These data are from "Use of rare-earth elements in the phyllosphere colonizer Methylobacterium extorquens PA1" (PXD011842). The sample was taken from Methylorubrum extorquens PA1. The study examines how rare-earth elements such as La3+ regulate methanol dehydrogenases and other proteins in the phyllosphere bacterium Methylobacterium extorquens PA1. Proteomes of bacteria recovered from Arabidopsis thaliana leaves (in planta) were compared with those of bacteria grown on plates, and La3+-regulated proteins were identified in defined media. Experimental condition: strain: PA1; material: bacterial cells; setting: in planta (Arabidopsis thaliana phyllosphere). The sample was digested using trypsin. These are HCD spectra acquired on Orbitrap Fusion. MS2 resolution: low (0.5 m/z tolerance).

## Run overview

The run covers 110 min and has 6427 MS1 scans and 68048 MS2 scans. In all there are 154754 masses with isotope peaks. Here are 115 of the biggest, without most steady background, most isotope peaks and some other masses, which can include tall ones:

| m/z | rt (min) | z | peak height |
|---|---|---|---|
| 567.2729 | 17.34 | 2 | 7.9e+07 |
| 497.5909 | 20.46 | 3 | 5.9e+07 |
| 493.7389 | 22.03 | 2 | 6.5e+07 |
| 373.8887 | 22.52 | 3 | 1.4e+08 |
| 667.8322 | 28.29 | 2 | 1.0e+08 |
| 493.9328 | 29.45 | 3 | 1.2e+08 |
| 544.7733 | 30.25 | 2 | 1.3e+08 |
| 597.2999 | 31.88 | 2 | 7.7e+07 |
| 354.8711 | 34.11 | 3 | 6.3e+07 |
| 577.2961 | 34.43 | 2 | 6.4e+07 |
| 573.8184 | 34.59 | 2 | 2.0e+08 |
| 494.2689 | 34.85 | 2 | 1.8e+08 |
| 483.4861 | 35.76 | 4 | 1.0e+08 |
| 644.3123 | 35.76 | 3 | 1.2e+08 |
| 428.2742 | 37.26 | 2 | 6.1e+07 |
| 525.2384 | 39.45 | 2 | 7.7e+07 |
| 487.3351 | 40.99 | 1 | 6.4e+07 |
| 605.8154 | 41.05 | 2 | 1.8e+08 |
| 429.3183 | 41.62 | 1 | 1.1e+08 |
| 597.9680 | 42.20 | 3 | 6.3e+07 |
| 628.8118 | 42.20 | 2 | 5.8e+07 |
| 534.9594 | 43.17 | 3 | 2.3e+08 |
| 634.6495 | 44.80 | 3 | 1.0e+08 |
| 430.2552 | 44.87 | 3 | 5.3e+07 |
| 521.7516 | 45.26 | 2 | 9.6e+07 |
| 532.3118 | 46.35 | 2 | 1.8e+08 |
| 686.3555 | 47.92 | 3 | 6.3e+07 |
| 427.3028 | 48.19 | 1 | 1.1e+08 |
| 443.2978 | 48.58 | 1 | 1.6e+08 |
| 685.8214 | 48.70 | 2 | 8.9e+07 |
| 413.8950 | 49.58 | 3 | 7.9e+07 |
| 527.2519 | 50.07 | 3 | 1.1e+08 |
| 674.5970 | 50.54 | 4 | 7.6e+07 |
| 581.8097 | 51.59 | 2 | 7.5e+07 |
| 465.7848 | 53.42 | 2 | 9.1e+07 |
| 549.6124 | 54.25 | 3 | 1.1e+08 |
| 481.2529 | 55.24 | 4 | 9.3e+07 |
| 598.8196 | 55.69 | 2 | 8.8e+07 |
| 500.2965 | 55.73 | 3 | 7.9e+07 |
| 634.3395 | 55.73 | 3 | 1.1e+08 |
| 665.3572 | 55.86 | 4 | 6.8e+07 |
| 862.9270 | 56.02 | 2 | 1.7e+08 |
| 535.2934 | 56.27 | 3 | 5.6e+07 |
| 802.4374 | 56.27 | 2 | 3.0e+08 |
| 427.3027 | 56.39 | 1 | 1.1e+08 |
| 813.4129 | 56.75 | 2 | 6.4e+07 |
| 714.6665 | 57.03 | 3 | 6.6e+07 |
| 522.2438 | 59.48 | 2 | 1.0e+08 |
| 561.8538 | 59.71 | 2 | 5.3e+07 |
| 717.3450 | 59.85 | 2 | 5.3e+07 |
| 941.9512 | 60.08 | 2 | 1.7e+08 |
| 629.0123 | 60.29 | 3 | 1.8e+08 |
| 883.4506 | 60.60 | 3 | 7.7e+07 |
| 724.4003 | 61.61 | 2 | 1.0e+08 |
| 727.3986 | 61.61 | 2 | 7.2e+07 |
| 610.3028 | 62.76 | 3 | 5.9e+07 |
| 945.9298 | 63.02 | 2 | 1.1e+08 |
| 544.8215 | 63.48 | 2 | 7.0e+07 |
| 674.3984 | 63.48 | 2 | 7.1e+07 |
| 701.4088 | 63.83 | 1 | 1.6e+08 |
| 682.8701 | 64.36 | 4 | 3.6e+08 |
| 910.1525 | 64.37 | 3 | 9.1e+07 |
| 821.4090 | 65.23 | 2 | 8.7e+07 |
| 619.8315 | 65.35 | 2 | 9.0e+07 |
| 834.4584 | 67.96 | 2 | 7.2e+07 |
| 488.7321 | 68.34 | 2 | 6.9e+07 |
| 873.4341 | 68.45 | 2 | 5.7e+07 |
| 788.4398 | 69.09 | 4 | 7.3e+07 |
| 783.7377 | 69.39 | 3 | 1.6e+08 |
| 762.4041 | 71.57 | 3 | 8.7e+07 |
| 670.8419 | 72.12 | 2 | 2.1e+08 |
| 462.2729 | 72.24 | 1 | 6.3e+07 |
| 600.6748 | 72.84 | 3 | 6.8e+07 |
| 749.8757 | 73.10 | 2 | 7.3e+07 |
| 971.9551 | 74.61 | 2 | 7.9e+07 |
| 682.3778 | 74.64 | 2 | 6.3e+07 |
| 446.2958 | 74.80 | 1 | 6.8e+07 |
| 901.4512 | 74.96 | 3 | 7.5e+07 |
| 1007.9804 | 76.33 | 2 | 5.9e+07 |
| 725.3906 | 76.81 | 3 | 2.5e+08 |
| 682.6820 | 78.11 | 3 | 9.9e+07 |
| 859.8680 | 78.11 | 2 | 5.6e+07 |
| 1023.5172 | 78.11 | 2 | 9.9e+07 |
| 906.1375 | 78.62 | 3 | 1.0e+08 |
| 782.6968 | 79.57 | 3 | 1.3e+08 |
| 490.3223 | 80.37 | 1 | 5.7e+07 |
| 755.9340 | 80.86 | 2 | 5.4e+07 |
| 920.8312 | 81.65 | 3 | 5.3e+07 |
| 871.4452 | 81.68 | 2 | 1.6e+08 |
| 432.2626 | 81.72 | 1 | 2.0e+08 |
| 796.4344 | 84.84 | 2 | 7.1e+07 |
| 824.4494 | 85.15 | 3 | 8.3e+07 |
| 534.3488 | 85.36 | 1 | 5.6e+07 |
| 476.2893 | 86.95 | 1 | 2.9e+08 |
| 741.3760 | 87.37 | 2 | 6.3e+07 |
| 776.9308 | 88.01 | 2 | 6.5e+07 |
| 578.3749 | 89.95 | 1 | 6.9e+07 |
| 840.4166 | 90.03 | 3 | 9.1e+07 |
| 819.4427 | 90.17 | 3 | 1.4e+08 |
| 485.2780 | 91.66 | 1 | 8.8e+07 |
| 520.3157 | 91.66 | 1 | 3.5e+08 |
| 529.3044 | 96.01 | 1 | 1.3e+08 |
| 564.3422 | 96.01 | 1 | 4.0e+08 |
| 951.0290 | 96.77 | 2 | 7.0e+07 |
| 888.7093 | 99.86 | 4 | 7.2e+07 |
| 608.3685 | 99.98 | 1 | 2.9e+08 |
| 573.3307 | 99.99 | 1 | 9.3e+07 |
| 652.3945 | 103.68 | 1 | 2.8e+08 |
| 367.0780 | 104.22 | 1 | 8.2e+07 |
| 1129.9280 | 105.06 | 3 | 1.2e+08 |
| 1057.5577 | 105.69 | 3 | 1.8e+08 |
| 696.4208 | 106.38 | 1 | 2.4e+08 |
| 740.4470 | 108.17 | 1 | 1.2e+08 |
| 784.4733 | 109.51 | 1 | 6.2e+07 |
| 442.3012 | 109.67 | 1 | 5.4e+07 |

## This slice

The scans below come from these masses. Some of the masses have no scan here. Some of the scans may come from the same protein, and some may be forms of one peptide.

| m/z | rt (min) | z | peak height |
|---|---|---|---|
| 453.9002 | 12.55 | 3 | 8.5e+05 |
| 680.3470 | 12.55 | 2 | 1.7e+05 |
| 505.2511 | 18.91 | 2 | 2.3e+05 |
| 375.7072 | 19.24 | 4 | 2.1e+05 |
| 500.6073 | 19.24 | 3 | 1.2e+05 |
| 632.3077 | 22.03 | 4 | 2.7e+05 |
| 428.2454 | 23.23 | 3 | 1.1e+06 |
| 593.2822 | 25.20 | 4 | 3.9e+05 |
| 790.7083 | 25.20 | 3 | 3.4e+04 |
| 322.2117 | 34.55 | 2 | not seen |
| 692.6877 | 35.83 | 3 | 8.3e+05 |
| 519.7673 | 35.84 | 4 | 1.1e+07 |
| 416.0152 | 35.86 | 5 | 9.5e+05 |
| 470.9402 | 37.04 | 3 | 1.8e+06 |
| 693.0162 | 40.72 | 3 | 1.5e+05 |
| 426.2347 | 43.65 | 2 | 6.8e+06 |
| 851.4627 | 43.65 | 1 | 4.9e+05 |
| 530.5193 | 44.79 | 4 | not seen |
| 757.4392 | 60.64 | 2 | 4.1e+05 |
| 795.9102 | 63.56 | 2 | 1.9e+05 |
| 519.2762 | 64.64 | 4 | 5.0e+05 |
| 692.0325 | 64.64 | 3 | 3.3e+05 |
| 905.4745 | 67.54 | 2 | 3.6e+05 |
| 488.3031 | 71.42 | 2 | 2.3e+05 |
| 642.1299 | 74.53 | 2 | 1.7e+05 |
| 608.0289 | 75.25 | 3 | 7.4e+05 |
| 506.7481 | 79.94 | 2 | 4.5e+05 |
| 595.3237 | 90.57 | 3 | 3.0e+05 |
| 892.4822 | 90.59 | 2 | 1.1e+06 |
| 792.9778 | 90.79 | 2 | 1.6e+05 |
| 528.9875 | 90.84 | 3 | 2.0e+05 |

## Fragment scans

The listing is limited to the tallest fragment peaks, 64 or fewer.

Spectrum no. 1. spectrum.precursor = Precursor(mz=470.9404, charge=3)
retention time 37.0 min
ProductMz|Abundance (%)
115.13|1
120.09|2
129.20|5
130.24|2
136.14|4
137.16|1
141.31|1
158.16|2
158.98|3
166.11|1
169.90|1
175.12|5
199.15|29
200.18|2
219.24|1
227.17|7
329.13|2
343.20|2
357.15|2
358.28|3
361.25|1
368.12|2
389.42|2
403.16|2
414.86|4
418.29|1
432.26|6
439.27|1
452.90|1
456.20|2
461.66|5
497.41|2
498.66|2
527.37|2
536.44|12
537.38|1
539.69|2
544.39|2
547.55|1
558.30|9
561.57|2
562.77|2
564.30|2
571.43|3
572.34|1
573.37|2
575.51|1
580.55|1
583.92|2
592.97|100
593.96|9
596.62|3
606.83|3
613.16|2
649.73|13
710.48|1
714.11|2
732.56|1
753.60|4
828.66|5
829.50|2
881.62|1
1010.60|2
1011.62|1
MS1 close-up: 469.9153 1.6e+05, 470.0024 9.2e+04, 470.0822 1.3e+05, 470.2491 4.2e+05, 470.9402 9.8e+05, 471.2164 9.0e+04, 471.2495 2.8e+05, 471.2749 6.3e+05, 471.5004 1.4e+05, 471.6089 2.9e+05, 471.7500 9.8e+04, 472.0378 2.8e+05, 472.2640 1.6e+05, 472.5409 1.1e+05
Rank 1: LILSRPAVEAGER - confident, 99%
Assignments: 175.12 y(1) +R; 432.26 y(4) +AGE; 414.86 y(8)^2+; 536.44 y(10)^2+ +SR; 592.97 y(11)^2+ +L; 649.73 y(12)^2+ +I; 227.17 b(2) +LI; 343.20 y(3)-18; 583.92 y(11)-18^2+; 199.15 a(2)

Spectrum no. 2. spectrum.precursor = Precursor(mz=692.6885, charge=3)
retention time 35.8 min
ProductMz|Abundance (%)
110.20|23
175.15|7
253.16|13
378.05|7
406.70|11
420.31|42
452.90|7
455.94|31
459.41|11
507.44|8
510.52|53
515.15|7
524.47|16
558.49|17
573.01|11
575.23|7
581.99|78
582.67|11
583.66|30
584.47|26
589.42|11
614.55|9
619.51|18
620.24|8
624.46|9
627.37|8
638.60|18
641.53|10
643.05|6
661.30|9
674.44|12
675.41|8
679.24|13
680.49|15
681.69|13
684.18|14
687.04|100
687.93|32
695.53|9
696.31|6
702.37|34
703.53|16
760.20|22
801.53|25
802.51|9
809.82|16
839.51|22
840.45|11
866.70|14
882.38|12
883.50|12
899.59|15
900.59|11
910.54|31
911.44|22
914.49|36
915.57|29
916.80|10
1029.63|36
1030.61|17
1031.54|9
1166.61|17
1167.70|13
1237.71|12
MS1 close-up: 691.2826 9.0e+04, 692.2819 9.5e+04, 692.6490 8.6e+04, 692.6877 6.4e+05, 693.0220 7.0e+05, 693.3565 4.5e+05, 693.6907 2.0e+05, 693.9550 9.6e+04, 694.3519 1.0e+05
Rank 1: RGFNNIHAHDLNEVNLGR - confident, 99%
Assignments: 175.15 y(1) +R; 459.41 y(4) +NLG; 558.49 y(5) +V; 801.53 y(7) +NE; 914.49 y(8) +L; 1029.63 y(9) +D; 1166.61 y(10) +H; 1237.71 y(11) +A; 619.51 y(11)^2+; 589.42 b(5); 702.37 b(6) +I; 839.51 b(7) +H; 420.31 b(7)^2+; 910.54 b(8) +A; 455.94 b(8)^2+; 524.47 b(9)^2+ +H; 581.99 b(10)^2+ +D; 638.60 b(11)^2+ +L; 695.53 b(12)^2+ +N; 760.20 b(13)^2+ +E; 809.82 b(14)^2+ +V; 866.70 b(15)^2+ +N; 674.44 a(6); 573.01 b(10)-18^2+ or y(15)^3+; 687.04 precursor-18^3+; 110.20 H immonium; 703.53 b(6) 13C; 802.51 y(7) 13C; 840.45 b(7) 13C; 911.44 b(8) 13C; 1030.61 y(9) 13C; 1167.70 y(10) 13C

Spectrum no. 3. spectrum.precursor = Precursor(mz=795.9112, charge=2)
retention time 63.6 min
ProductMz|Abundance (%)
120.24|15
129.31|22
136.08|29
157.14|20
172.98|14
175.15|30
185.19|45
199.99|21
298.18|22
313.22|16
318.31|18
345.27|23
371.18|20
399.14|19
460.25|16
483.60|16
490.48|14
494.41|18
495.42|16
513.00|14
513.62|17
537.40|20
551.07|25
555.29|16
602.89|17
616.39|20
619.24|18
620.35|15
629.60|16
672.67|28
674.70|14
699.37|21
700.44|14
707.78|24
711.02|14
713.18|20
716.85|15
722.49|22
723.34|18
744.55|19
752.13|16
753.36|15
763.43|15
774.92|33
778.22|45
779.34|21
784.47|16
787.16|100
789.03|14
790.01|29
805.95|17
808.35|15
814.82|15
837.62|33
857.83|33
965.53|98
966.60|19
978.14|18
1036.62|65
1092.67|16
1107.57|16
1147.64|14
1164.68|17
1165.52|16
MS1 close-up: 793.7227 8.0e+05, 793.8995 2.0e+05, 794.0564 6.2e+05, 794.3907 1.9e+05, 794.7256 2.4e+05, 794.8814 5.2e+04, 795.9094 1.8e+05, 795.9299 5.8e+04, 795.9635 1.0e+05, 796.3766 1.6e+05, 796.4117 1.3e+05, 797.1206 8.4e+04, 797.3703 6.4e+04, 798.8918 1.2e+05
Rank 1: LALEQAGADYVDVAR - confident, 99%
Assignments: 175.15 y(1) +R; 345.27 y(3) +VA; 460.25 y(4) +D; 722.49 y(6) +YV; 837.62 y(7) +D; 965.53 y(9) +GA; 1036.62 y(10) +A; 1164.68 y(11) +Q; 185.19 b(2) +LA; 298.18 b(3) +L; 555.29 b(5) +EQ; 537.40 b(5)-18; 157.14 a(2) or y(1)-18; 787.16 precursor-18^2+; 136.08 Y immonium; 966.60 y(9) 13C; 1165.52 y(11) 13C

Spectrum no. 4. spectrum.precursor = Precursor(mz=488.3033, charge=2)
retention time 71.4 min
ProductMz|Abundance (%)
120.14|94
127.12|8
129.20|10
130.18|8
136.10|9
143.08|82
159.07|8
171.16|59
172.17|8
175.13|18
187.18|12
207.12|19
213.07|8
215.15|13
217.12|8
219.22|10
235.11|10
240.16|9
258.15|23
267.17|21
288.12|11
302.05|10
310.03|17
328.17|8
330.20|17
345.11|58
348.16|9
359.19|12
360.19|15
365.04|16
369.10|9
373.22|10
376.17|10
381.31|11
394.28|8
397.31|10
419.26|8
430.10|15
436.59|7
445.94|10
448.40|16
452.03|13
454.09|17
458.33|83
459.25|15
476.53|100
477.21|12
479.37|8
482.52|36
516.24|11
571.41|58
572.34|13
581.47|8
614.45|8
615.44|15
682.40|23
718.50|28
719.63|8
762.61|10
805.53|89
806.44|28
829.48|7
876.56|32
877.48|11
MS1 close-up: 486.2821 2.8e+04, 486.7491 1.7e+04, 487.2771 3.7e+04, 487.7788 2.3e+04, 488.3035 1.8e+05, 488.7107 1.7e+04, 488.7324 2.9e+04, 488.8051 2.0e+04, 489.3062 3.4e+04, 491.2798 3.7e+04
Rank 1: VASFLLGLR - confident, 99%
Assignments: 175.13 y(1) +R; 288.12 y(2) +L; 345.11 y(3) +G; 458.33 y(4) +L; 571.41 y(5) +L; 718.50 y(6) +F; 805.53 y(7) +S; 876.56 y(8) +A; 171.16 b(2) +VA; 258.15 b(3) +S; 328.17 y(3)-17; 394.28 y(7)-18^2+; 240.16 b(3)-18; 143.08 a(2); 479.37 precursor-18^2+; 120.14 F immonium; 459.25 y(4) 13C; 572.34 y(5) 13C; 719.63 y(6) 13C; 806.44 y(7) 13C; 877.48 y(8) 13C

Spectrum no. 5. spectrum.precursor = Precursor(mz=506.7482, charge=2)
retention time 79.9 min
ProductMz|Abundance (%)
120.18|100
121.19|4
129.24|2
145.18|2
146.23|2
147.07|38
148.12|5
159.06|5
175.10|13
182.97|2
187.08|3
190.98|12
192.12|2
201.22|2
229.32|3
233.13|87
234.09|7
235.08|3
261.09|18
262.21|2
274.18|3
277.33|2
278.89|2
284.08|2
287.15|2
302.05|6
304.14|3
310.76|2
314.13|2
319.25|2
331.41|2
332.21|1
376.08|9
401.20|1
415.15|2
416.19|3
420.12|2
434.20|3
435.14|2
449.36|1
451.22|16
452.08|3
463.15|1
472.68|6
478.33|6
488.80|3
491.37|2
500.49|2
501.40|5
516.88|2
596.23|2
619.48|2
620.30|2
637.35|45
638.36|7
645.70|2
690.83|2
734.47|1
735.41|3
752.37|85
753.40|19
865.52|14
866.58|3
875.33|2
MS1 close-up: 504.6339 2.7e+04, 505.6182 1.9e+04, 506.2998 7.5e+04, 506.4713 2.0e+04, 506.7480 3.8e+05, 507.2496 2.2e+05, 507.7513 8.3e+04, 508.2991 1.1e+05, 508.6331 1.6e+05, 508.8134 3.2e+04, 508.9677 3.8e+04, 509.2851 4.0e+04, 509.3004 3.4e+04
Rank 1: FLDWFER - confident, 99%
Assignments: 175.10 y(1) +R; 304.14 y(2) +E; 451.22 y(3) +F; 637.35 y(4) +W; 752.37 y(5) +D; 865.52 y(6) +L; 261.09 b(2) +FL; 376.08 b(3) +D; 434.20 y(3)-17; 735.41 y(5)-17; 233.13 a(2); 159.06 W immonium; 452.08 y(3) 13C; 638.36 y(4) 13C; 753.40 y(5) 13C; 866.58 y(6) 13C

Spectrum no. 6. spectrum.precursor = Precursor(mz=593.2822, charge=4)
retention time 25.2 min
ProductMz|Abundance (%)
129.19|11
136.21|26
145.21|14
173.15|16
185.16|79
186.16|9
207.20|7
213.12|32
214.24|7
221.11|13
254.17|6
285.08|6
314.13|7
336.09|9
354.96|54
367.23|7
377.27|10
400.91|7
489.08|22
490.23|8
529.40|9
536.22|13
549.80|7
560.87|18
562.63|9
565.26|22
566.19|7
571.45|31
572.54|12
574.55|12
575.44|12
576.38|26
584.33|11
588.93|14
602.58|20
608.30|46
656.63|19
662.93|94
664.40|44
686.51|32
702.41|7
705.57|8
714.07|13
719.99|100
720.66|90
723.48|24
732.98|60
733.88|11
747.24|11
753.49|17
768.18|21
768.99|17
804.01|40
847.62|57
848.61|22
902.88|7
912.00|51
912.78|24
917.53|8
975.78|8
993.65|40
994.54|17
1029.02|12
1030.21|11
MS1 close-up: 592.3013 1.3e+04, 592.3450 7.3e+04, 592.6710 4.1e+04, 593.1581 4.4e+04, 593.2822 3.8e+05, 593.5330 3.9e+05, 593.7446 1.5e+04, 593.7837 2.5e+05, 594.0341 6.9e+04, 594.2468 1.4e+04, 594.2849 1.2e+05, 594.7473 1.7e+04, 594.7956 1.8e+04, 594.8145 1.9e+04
Rank 1: IVTAYESAAHGEGESDRNPNPR - confident, 99%
Assignments: 753.49 y(6); 377.27 y(6)^2+; 571.45 y(10)^2+; 664.40 y(12)^2+ +GE; 732.98 y(13)^2+ +H; 489.08 y(13)^3+; 768.18 y(14)^2+ +A; 804.01 y(15)^2+ +A; 847.62 y(16)^2+ +S; 912.00 y(17)^2+ +E; 608.30 y(17)^3+; 993.65 y(18)^2+ +Y; 662.93 y(18)^3+; 1029.02 y(19)^2+ +A; 686.51 y(19)^3+; 719.99 y(20)^3+ +T; 213.12 b(2) +IV; 314.13 b(3) +T; 254.17 y(2)-18; 902.88 y(17)-18^2+; 367.23 b(4)-18; 185.16 a(2); 588.93 precursor-18^4+; 136.21 Y immonium

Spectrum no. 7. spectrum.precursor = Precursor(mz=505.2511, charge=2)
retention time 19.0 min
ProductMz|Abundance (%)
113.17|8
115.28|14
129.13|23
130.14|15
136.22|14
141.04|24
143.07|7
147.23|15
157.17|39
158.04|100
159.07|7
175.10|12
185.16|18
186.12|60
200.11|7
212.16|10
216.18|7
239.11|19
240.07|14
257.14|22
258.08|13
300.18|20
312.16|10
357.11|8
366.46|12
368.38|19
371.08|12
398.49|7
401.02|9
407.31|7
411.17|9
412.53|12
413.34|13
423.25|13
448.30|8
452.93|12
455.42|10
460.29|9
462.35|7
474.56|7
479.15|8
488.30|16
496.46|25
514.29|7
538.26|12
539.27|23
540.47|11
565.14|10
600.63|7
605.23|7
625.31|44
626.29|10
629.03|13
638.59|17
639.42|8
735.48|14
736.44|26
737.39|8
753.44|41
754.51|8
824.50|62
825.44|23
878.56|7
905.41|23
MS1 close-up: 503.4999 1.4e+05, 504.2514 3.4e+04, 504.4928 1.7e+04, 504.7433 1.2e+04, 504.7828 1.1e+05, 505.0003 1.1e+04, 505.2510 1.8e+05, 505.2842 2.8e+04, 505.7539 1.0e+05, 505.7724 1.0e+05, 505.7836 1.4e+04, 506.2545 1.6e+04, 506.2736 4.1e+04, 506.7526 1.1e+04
Rank 1: NAAQSDYIK - confident, 99%
Assignments: 147.23 y(1) +K; 423.25 y(3) +YI; 538.26 y(4) +D; 625.31 y(5) +S; 753.44 y(6) +Q; 824.50 y(7) +A; 448.30 y(8)^2+ +A; 186.12 b(2) +NA; 257.14 b(3) +A; 129.13 y(1)-18; 736.44 y(6)-17; 878.56 y(8)-17; 239.11 b(3)-18; 158.04 a(2); 496.46 precursor-18^2+; 136.22 Y immonium; 626.29 y(5) 13C; 737.39 y(6)-17 13C; 754.51 y(6) 13C; 825.44 y(7) 13C

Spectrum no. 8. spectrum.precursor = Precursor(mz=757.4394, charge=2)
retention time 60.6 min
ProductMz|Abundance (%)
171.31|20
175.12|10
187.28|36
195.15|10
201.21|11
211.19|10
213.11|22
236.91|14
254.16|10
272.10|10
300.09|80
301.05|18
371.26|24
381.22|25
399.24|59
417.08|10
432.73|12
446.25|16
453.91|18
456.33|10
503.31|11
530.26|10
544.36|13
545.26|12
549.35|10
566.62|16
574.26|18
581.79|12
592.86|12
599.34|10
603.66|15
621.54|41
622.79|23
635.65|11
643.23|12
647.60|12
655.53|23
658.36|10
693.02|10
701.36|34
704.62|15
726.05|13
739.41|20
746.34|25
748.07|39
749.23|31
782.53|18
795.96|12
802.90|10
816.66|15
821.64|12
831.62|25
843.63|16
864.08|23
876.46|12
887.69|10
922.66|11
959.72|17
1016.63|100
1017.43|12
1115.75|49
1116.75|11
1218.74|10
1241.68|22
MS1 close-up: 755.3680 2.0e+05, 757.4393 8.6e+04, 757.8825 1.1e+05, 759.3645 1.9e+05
Rank 1: SVLVVGGASGLGAATVR - confident, 99%
Assignments: 175.12 y(1) +R; 446.25 y(4) +ATV; 574.26 y(6) +GA; 831.62 y(9) +SGL; 959.72 y(11) +GA; 1016.63 y(12) +G; 1115.75 y(13) +V; 187.28 b(2) +SV; 300.09 b(3) +L; 399.24 b(4) +V; 381.22 b(4)-18; 922.66 b(11)-18; 371.26 a(4); 748.07 precursor-18^2+; 1017.43 y(12) 13C; 1116.75 y(13) 13C

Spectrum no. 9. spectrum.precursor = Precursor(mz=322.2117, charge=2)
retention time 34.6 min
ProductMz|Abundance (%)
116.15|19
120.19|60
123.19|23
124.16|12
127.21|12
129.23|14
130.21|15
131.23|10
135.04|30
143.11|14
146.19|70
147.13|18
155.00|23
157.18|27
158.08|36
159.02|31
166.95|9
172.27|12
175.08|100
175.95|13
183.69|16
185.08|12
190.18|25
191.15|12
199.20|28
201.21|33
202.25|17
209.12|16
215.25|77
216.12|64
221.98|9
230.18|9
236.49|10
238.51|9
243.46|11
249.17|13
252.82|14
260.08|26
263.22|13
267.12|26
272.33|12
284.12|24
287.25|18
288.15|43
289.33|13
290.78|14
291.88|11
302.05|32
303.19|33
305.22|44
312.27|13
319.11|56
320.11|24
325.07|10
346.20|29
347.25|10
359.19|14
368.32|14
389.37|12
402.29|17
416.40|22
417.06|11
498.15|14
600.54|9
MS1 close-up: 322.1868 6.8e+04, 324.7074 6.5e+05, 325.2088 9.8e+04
Rank 1: no peptide assigned

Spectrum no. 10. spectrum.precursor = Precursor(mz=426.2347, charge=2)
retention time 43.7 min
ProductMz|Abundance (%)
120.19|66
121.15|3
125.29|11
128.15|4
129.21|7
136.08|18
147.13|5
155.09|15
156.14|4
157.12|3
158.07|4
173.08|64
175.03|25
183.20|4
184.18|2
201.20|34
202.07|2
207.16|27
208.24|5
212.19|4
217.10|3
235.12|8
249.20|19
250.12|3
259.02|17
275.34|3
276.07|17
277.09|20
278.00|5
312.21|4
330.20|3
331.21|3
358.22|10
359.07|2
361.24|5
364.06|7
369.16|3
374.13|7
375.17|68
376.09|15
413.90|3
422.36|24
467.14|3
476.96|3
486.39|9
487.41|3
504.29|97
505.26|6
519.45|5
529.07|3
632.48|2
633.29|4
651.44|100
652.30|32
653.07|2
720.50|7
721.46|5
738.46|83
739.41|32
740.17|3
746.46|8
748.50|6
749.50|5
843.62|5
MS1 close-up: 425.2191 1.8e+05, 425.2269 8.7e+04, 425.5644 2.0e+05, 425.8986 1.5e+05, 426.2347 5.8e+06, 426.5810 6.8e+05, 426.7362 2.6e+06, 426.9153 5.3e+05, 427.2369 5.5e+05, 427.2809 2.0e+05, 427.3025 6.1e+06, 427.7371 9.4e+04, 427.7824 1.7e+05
Rank 1: LSFEVTR - confident, 99%
Assignments: 175.03 y(1) +R; 276.07 y(2) +T; 375.17 y(3) +V; 504.29 y(4) +E; 651.44 y(5) +F; 738.46 y(6) +S; 201.20 b(2) +LS; 158.07 y(1)-17; 259.02 y(2)-17; 358.22 y(3)-17; 486.39 y(4)-18; 633.29 y(5)-18; 183.20 b(2)-18; 330.20 b(3)-18; 173.08 a(2); 120.19 F immonium; 359.07 y(3)-17 13C; 376.09 y(3) 13C; 487.41 y(4)-18 13C; 505.26 y(4) 13C; 652.30 y(5) 13C; 739.41 y(6) 13C

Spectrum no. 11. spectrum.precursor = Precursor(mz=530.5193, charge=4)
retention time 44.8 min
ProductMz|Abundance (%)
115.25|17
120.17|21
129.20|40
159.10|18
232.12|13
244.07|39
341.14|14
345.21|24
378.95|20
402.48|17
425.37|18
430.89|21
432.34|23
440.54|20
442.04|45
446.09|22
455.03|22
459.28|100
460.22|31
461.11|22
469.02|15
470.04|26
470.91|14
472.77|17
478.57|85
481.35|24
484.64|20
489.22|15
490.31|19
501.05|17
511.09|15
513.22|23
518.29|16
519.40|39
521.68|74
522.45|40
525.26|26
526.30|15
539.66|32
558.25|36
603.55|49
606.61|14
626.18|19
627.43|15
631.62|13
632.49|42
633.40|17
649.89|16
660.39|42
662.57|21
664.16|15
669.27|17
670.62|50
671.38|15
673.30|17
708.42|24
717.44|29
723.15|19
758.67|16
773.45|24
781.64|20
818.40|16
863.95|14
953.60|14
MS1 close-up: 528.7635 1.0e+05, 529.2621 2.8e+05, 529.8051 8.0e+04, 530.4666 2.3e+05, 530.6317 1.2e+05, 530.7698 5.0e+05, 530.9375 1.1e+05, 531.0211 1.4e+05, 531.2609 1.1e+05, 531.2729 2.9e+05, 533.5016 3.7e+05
Against scan 2, this peptide measures about 43.00 Da heavier. Shared peaks include that scan's y(4) and y(5). Moved by the same mass, divided by the ion's charge: scan 2's b(5) to 632.49, b(7)^2+ to 442.04, b(8) to 953.60, b(10)^2+ to 603.55, b(13)^2+ to 781.64.
Rank 1: (carb)-RGFNNIHAHDLNEVNLGR - probable, 85%
Assignments: 232.12 y(2) +GR; 345.21 y(3) +L; 459.28 y(4) +N; 558.25 y(5) +V; 129.20 b(2)^2+ +(carb)-RG; 518.29 b(4) +FN; 632.49 b(5) +N; 442.04 b(7)^2+ +IH; 953.60 b(8) +A; 603.55 b(10)^2+ +HD; 478.57 b(12)^3+ +LN; 781.64 b(13)^2+ +E; 521.68 b(13)^3+; 669.27 y(6)-18; 120.17 F immonium; 460.22 y(4) 13C; 633.40 b(5) 13C

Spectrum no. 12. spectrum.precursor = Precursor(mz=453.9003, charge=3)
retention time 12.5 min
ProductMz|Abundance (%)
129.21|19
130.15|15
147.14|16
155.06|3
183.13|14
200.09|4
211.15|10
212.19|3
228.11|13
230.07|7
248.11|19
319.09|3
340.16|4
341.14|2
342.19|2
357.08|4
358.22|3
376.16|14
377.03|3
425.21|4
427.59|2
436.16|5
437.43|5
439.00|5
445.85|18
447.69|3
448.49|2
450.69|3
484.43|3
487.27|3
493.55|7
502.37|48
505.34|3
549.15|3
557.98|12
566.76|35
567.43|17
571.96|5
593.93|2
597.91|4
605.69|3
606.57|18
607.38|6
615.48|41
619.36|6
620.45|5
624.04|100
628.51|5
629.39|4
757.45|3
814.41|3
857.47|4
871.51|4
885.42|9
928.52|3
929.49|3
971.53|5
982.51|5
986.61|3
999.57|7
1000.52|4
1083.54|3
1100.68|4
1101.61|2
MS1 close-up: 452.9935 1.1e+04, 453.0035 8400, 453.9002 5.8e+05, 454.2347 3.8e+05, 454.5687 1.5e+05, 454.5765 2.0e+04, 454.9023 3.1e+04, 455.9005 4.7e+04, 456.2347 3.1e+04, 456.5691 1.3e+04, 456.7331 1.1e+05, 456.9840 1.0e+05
Rank 1: LNEIRDNEGATK - confident, 99%
Assignments: 147.14 y(1) +K; 248.11 y(2) +T; 319.09 y(3) +A; 376.16 y(4) +G; 505.34 y(5) +E; 619.36 y(6) +N; 445.85 y(8)^2+ +RD; 502.37 y(9)^2+ +I; 566.76 y(10)^2+ +E; 624.04 y(11)^2+ +N; 228.11 b(2) +LN; 357.08 b(3) +E; 487.27 y(5)-18; 557.98 y(10)-18^2+; 211.15 b(2)-17; 340.16 b(3)-17; 200.09 a(2); 377.03 y(4) 13C

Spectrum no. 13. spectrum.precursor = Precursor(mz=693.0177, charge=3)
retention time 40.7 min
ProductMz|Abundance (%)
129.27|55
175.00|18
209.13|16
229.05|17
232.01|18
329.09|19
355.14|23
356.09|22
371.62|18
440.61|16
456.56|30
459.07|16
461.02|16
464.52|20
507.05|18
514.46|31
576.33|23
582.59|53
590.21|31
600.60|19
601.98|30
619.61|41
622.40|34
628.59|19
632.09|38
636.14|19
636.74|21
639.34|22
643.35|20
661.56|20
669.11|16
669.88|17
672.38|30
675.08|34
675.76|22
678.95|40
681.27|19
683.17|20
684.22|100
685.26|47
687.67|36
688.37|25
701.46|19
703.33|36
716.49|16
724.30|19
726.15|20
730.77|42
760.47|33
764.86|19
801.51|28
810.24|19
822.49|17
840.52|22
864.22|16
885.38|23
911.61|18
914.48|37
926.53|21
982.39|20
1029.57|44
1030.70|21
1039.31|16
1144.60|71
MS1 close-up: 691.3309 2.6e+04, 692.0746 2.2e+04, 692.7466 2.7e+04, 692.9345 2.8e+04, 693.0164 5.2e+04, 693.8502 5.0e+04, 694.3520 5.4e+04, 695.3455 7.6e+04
Relative to scan 2, the neutral mass is about 0.99 Da heavier. Recurring here: scan 2's b(13)^2+, b(14)^2+, y(1), y(7), y(8), y(9) and y(11)^2+.
Rank 1: RGFNN(deam)IHAHDLNEVNLGR - likely, 75% / RGFN(deam)NIHAHDLNEVNLGR - unlikely, 20%
These differ only in where the modification sits.
Assignments for the first candidate: 175.00 y(1) +R; 232.01 y(2) +G; 801.51 y(7); 914.48 y(8) +L; 1029.57 y(9) +D; 619.61 y(11)^2+ +AH; 590.21 b(5); 703.33 b(6) +I; 840.52 b(7) +H; 456.56 b(8)^2+ +A; 582.59 b(10)^2+ +HD; 464.52 b(12)^3+ +LN; 760.47 b(13)^2+ +E; 810.24 b(14)^2+ +V; 822.49 b(7)-18; 1030.70 y(9) 13C

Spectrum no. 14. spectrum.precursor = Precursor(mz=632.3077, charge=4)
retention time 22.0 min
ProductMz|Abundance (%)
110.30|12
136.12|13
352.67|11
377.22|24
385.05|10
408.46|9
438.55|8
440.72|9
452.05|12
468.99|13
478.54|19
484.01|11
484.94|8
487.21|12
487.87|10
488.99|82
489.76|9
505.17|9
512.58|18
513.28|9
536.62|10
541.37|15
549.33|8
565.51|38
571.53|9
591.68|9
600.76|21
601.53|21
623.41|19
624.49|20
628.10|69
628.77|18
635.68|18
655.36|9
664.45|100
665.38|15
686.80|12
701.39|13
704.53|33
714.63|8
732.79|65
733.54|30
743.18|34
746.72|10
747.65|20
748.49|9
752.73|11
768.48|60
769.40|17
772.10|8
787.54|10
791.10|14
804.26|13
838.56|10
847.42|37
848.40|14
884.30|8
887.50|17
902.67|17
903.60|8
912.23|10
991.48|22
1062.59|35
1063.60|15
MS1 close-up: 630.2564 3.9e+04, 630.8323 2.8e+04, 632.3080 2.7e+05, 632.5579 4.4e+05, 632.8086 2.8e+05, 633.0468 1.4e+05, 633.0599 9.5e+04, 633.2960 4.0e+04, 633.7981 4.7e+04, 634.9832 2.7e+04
Compared with scan 6, this peptide measures about 156.10 Da heavier. The peaks in common include scan 6's y(10)^2+, y(12)^2+, y(13)^2+, y(13)^3+, y(14)^2+, y(15)^2+, y(16)^2+ and y(17)^2+.
Rank 1: RIVTAYESAAHGEGESDRNPNPR - confident, 99%
Assignments: 377.22 y(6)^2+; 478.54 y(8)^2+ +SD; 571.53 y(10)^2+ +GE; 635.68 y(11)^2+ +E; 664.45 y(12)^2+ +G; 732.79 y(13)^2+ +H; 488.99 y(13)^3+; 768.48 y(14)^2+ +A; 804.26 y(15)^2+ +A; 536.62 y(15)^3+; 847.42 y(16)^2+ +S; 565.51 y(16)^3+; 912.23 y(17)^2+ +E; 541.37 b(5); 704.53 b(6) +Y; 352.67 b(6)^2+; 991.48 b(9) +ESA; 1062.59 b(10) +A; 600.76 b(11)^2+ +H; 628.77 b(12)^2+ +G; 887.50 b(17)^2+; 628.10 precursor-18^4+; 136.12 Y immonium; 1063.60 b(10) 13C

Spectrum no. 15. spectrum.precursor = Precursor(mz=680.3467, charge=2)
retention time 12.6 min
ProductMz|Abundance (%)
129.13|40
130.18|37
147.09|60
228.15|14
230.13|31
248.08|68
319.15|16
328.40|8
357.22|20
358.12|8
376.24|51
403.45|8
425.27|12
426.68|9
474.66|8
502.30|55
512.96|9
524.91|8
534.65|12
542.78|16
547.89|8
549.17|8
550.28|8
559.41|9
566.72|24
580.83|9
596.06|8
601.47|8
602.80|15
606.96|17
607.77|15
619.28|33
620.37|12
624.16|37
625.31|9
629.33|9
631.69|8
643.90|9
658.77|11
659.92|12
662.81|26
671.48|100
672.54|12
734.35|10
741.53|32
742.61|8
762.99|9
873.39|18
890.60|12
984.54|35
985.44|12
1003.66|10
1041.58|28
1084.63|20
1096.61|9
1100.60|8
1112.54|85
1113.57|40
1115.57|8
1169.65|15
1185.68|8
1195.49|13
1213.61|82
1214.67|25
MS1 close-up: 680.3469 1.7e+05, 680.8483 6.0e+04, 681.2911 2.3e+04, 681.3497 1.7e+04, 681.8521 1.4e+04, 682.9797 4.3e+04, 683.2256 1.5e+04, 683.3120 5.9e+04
Same neutral mass as scan 12, in a different charge state and at about the same time. The peaks in common include scan 12's y(1), y(2), y(3), y(4), y(6), y(9)^2+, y(10)^2+ and y(11)^2+.
Rank 1: LNEIRDNEGATK - confident, 99%
Assignments: 147.09 y(1) +K; 248.08 y(2) +T; 319.15 y(3) +A; 376.24 y(4) +G; 619.28 y(6) +NE; 734.35 y(7) +D; 890.60 y(8) +R; 1003.66 y(9) +I; 502.30 y(9)^2+; 566.72 y(10)^2+ +E; 624.16 y(11)^2+ +N; 228.15 b(2) +LN; 357.22 b(3) +E; 741.53 b(6) +IRD; 984.54 b(8) +NE; 1041.58 b(9) +G; 1112.54 b(10) +A; 1213.61 b(11) +T; 129.13 y(1)-18; 230.13 y(2)-18; 601.47 y(6)-18; 873.39 y(8)-17; 1115.57 y(10)-17; 547.89 b(10)-18^2+; 671.48 precursor-18^2+; 620.37 y(6) 13C; 742.61 b(6) 13C; 985.44 b(8) 13C; 1113.57 b(10) 13C; 1214.67 b(11) 13C

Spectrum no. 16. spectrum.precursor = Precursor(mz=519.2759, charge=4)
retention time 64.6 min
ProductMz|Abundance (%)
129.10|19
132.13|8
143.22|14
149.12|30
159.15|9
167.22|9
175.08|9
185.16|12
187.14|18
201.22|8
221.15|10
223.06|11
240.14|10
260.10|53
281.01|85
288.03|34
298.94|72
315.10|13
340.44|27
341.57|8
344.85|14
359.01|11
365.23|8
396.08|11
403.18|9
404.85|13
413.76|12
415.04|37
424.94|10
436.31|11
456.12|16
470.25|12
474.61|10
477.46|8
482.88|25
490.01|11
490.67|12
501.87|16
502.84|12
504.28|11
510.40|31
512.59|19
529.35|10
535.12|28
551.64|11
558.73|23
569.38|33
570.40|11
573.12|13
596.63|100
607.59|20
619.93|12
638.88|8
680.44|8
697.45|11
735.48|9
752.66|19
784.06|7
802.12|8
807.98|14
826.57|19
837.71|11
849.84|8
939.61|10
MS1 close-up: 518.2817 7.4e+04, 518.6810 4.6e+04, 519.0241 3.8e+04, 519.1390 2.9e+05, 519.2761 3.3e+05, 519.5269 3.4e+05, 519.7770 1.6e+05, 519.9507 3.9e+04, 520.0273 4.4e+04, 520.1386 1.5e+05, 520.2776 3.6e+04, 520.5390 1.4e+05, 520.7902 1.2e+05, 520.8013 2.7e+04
Rank 1: TWLAVGHAVSLLEQGHAER - confident, 99%
Assignments: 175.08 y(1) +R; 569.38 y(5); 697.45 y(6) +Q; 826.57 y(7) +E; 939.61 y(8) +L; 619.93 y(11)^2+ +VSL; 752.66 y(14)^2+ +GHA; 802.12 y(15)^2+ +V; 837.71 y(16)^2+ +A; 596.63 y(17)^3+ +L; 288.03 b(2) +TW; 260.10 a(2); 413.76 y(7)^2+ or y(11)^3+; 159.15 W immonium

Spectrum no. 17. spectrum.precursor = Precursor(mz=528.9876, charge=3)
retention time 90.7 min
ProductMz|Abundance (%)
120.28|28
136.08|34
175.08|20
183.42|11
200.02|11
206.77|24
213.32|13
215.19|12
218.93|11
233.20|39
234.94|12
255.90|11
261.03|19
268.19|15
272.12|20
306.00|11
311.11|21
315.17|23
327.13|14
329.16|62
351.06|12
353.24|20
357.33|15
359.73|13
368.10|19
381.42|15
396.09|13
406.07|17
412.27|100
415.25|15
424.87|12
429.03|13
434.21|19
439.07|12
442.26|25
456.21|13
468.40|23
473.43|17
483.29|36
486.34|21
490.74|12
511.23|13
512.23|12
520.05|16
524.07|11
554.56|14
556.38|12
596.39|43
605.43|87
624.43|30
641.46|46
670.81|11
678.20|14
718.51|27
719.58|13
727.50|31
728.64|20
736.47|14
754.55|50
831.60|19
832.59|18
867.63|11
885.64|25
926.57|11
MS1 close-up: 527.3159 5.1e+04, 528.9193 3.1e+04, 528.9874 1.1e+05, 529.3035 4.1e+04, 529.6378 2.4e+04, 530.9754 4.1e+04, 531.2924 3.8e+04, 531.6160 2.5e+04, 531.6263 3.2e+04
Rank 1: VIGQTAAILLYLGPR - confident, 99%
Assignments: 175.08 y(1) +R; 272.12 y(2) +P; 329.16 y(3) +G; 442.26 y(4) +L; 605.43 y(5) +Y; 718.51 y(6) +L; 831.60 y(7) +L; 213.32 b(2) +VI; 641.46 b(7); 754.55 b(8) +I; 867.63 b(9) +L; 736.47 b(8)-18; 136.08 Y immonium; 719.58 y(6) 13C

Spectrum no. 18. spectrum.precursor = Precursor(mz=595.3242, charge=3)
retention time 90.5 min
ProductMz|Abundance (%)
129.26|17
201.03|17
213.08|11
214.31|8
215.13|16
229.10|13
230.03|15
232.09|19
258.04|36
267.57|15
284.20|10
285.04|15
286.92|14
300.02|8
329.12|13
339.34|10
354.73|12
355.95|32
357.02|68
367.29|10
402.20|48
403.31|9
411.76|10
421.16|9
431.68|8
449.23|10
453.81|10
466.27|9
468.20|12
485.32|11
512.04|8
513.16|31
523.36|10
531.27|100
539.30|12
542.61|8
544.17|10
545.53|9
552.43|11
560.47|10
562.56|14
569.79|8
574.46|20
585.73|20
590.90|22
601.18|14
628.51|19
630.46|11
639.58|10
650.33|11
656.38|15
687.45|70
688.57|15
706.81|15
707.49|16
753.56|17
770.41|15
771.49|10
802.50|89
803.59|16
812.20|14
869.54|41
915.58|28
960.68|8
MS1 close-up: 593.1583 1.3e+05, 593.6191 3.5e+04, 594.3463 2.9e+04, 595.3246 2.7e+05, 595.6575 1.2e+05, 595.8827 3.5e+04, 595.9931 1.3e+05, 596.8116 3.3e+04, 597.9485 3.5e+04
Rank 1: SGLVEAVNVLDGVEGIGR - confident, 99%
Assignments: 232.09 y(2) +GR; 402.20 y(4) +GI; 531.27 y(5) +E; 630.46 y(6) +V; 687.45 y(7) +G; 802.50 y(8) +D; 915.58 y(9) +L; 258.04 b(3) +SGL; 357.02 b(4) +V; 656.38 b(7) +EAV; 770.41 b(8) +N; 869.54 b(9) +V; 215.13 y(2)-17; 468.20 b(5)-18; 539.30 b(6)-18; 403.31 y(4) 13C; 688.57 y(7) 13C; 803.59 y(8) 13C

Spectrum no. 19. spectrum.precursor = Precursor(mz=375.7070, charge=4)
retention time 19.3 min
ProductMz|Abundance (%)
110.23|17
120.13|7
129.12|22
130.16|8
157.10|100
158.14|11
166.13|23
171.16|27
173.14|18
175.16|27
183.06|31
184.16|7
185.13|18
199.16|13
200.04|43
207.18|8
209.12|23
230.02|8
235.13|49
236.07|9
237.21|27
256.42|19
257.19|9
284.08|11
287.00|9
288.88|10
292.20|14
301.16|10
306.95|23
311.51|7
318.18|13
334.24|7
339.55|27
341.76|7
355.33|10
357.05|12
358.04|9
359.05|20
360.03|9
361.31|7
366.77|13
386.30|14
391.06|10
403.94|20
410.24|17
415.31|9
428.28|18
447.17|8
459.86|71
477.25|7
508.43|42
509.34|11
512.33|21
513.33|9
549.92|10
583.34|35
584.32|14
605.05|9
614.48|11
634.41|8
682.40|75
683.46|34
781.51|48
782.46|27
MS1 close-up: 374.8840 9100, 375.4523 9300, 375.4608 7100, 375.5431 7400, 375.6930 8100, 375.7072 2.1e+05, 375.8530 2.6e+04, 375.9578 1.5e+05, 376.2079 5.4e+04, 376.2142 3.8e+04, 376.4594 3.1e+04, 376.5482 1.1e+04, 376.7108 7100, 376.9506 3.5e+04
Rank 1: ALAQTPHVVAHAER - confident, 99%
Assignments: 175.16 y(1) +R; 512.33 y(4) +HAE; 583.34 y(5) +A; 682.40 y(6) +V; 341.76 y(6)^2+; 781.51 y(7) +V; 459.86 y(8)^2+ +H; 508.43 y(9)^2+ +P; 477.25 y(13)^3+; 185.13 b(2) +AL; 157.10 y(1)-18 or a(2); 110.23 H immonium; 513.33 y(4) 13C; 584.32 y(5) 13C; 683.46 y(6) 13C; 782.46 y(7) 13C

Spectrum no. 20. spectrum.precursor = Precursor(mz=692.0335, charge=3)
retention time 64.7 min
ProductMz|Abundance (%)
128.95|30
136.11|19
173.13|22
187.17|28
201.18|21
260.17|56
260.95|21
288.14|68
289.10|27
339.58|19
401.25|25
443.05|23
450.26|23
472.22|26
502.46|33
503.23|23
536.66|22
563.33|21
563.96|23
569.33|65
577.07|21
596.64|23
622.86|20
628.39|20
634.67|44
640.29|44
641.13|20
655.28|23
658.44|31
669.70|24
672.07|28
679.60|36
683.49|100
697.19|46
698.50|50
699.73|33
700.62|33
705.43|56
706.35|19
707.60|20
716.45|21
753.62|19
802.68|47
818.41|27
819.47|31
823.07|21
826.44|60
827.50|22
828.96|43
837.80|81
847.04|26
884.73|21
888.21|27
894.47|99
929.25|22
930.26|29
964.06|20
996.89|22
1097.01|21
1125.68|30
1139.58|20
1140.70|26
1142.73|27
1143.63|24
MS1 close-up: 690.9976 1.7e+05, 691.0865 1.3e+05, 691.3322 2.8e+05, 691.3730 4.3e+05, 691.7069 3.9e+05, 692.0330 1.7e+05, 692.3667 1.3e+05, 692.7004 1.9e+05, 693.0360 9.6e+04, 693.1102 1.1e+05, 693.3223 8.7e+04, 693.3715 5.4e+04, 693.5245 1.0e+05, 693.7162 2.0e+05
Same neutral mass as scan 16, in a different charge state and at about the same time. The peaks in common include scan 16's b(2), y(5), y(6), y(7), y(16)^2+ and y(17)^3+.
Rank 1: TWLAVGHAVSLLEQGHAER - confident, 99%
Assignments: 569.33 y(5); 697.19 y(6) +Q; 826.44 y(7) +E; 1139.58 y(10) +SLL; 655.28 y(12)^2+ +AV; 837.80 y(16)^2+; 894.47 y(17)^2+ +L; 596.64 y(17)^3+; 658.44 y(18)^3+ +W; 288.14 b(2) +TW; 401.25 b(3) +L; 472.22 b(4) +A; 628.39 b(6) +VG; 753.62 b(14)^2+; 818.41 b(8)-18; 260.17 a(2); 827.50 y(7) 13C

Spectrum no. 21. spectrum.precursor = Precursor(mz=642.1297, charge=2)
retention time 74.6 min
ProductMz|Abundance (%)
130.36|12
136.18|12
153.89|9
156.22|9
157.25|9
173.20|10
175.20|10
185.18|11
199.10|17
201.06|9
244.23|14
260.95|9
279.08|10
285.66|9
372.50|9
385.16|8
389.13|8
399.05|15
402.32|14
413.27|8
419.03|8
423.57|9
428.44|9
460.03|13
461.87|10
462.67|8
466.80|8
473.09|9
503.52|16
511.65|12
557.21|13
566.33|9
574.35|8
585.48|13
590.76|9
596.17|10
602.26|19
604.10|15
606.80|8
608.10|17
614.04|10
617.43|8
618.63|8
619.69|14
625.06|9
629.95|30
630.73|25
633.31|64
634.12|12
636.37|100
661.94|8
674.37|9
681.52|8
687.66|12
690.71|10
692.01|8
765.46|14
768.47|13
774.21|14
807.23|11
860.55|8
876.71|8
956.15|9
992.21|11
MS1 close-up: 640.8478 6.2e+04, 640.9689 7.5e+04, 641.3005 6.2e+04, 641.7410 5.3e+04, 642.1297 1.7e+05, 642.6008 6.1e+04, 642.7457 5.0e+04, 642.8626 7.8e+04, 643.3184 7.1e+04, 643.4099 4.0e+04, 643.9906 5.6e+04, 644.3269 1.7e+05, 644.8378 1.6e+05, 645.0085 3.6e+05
Rank 1: unassigned

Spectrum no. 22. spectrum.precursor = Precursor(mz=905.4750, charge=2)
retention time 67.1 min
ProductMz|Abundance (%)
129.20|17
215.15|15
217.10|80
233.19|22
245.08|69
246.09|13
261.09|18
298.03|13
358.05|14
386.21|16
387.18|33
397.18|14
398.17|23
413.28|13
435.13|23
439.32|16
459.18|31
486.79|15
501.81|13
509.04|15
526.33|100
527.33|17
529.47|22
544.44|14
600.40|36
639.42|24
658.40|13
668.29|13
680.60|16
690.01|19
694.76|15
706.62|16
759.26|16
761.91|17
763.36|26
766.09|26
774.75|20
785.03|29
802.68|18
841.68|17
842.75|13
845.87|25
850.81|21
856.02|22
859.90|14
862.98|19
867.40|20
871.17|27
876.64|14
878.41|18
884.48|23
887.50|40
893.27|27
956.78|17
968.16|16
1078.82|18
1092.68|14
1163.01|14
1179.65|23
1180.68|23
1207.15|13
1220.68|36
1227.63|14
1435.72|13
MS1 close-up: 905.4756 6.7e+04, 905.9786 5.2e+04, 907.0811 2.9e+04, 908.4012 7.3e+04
Rank 1: MIITGDPSQIDLPPGQK - probable, 90%
Assignments: 526.33 y(5); 639.42 y(6) +L; 867.40 y(8) +ID; 1179.65 y(11) +PSQ; 245.08 b(2) +MI; 459.18 b(4) +IT; 1435.72 y(14)-17; 217.10 a(2); 527.33 y(5) 13C

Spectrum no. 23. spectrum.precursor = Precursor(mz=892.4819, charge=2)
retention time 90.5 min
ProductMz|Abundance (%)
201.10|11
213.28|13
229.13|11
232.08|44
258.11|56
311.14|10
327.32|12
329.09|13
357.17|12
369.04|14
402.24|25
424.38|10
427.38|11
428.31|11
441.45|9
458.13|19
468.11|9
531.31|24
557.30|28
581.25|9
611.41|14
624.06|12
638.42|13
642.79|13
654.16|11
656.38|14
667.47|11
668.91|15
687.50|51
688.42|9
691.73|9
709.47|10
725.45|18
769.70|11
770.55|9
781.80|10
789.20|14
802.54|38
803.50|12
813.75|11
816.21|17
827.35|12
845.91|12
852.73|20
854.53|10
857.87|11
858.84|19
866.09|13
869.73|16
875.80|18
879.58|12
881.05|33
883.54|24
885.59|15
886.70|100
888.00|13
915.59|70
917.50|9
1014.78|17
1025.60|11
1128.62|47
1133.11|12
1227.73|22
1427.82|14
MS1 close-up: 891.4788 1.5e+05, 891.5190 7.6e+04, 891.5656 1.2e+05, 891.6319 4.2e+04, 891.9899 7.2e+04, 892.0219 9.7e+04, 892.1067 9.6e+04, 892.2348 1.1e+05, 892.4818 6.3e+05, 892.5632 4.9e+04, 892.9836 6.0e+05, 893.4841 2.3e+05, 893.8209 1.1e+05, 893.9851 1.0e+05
Same neutral mass as scan 18, in a different charge state and at about the same time. The peaks in common include that scan's b(7), b(9), y(2), y(4), y(5), y(7), y(8) and y(9).
Rank 1: SGLVEAVNVLDGVEGIGR - confident, 99%
Assignments: 232.08 y(2) +GR; 402.24 y(4) +GI; 531.31 y(5) +E; 687.50 y(7) +GV; 802.54 y(8) +D; 915.59 y(9) +L; 1014.78 y(10) +V; 1128.62 y(11) +N; 1227.73 y(12) +V; 1427.82 y(14) +EA; 258.11 b(3) +SGL; 357.17 b(4) +V; 557.30 b(6) +EA; 656.38 b(7) +V; 869.73 b(9) +NV; 327.32 y(3)-18; 638.42 b(7)-18; 883.54 precursor-18^2+; 688.42 y(7) 13C; 803.50 y(8) 13C

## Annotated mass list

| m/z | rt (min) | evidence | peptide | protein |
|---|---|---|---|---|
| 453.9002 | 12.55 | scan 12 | LNEIRDNEGATK | rplO |
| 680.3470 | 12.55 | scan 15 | LNEIRDNEGATK | rplO |
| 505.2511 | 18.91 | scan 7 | NAAQSDYIK | ybeZ |
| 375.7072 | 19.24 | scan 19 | ALAQTPHVVAHAER | Glutathione S-transferase (A0AAX3WCN3) |
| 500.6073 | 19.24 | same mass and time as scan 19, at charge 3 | ALAQTPHVVAHAER | Glutathione S-transferase (A0AAX3WCN3) |
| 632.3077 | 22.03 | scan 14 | RIVTAYESAAHGEGESDRNPNPR | ybeZ |
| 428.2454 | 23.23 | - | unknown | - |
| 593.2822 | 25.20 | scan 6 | IVTAYESAAHGEGESDRNPNPR | ybeZ |
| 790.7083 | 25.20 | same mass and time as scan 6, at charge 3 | IVTAYESAAHGEGESDRNPNPR | ybeZ |
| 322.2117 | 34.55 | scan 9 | unknown | - |
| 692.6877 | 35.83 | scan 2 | RGFNNIHAHDLNEVNLGR | rplO |
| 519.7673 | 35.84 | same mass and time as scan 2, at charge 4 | RGFNNIHAHDLNEVNLGR | rplO |
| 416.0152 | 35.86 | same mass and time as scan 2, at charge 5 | RGFNNIHAHDLNEVNLGR | rplO |
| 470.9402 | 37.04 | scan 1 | LILSRPAVEAGER | ybeZ |
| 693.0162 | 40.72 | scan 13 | RGFNN(deam)IHAHDLNEVNLGR (site uncertain) | rplO |
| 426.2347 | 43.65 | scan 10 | LSFEVTR | rplO |
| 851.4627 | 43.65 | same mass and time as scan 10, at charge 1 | LSFEVTR | rplO |
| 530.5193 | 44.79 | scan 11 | (carb)-RGFNNIHAHDLNEVNLGR | rplO |
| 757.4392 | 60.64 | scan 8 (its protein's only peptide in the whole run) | SVLVVGGASGLGAATVR | Putative 3-oxoacyl-[acyl-carrier-protein] reductase (FabG-like) (A0A2N9AJ21) (rests on one peptide) |
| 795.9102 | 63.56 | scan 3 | LALEQAGADYVDVAR | Glutathione S-transferase (A0AAX3WCN3) |
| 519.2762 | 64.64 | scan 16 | TWLAVGHAVSLLEQGHAER | ybeZ |
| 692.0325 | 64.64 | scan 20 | TWLAVGHAVSLLEQGHAER | ybeZ |
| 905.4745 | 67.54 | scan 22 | MIITGDPSQIDLPPGQK | ybeZ |
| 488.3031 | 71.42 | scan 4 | VASFLLGLR | Nitrogen fixation protein FixK (A0A1S1P4A7) |
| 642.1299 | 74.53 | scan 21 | unknown | - |
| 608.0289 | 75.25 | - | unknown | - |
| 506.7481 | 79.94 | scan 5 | FLDWFER | Glutathione S-transferase (A0AAX3WCN3) |
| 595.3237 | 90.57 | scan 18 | SGLVEAVNVLDGVEGIGR | ybeZ |
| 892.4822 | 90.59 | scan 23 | SGLVEAVNVLDGVEGIGR | ybeZ |
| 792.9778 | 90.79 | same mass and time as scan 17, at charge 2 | VIGQTAAILLYLGPR | Glutathione S-transferase (A0AAX3WCN3) |
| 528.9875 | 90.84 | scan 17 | VIGQTAAILLYLGPR | Glutathione S-transferase (A0AAX3WCN3) |

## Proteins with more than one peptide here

- Scans 1, 6, 7, 14, 16, 18, 20, 22 and 23: 7 peptides of PhoH-like protein (ybeZ, A0A2N9AP38, Methylorubrum extorquens). These scans cover residues 148-156, 175-206, 291-325 and 341-363 of its 368 residues.
- Scans 2, 10, 11, 12, 13 and 15: 3 peptides of Large ribosomal subunit protein uL15 (rplO, A9W4S1, Methylorubrum extorquens). These scans cover residues 3-14, 63-80 and 126-132 of its 169 residues.
- Scans 3, 5, 17 and 19: 4 peptides of Glutathione S-transferase (KEC54_22775, A0AAX3WCN3, Methylorubrum extorquens). These scans cover residues 20-34, 70-84, 147-153 and 195-208 of its 242 residues.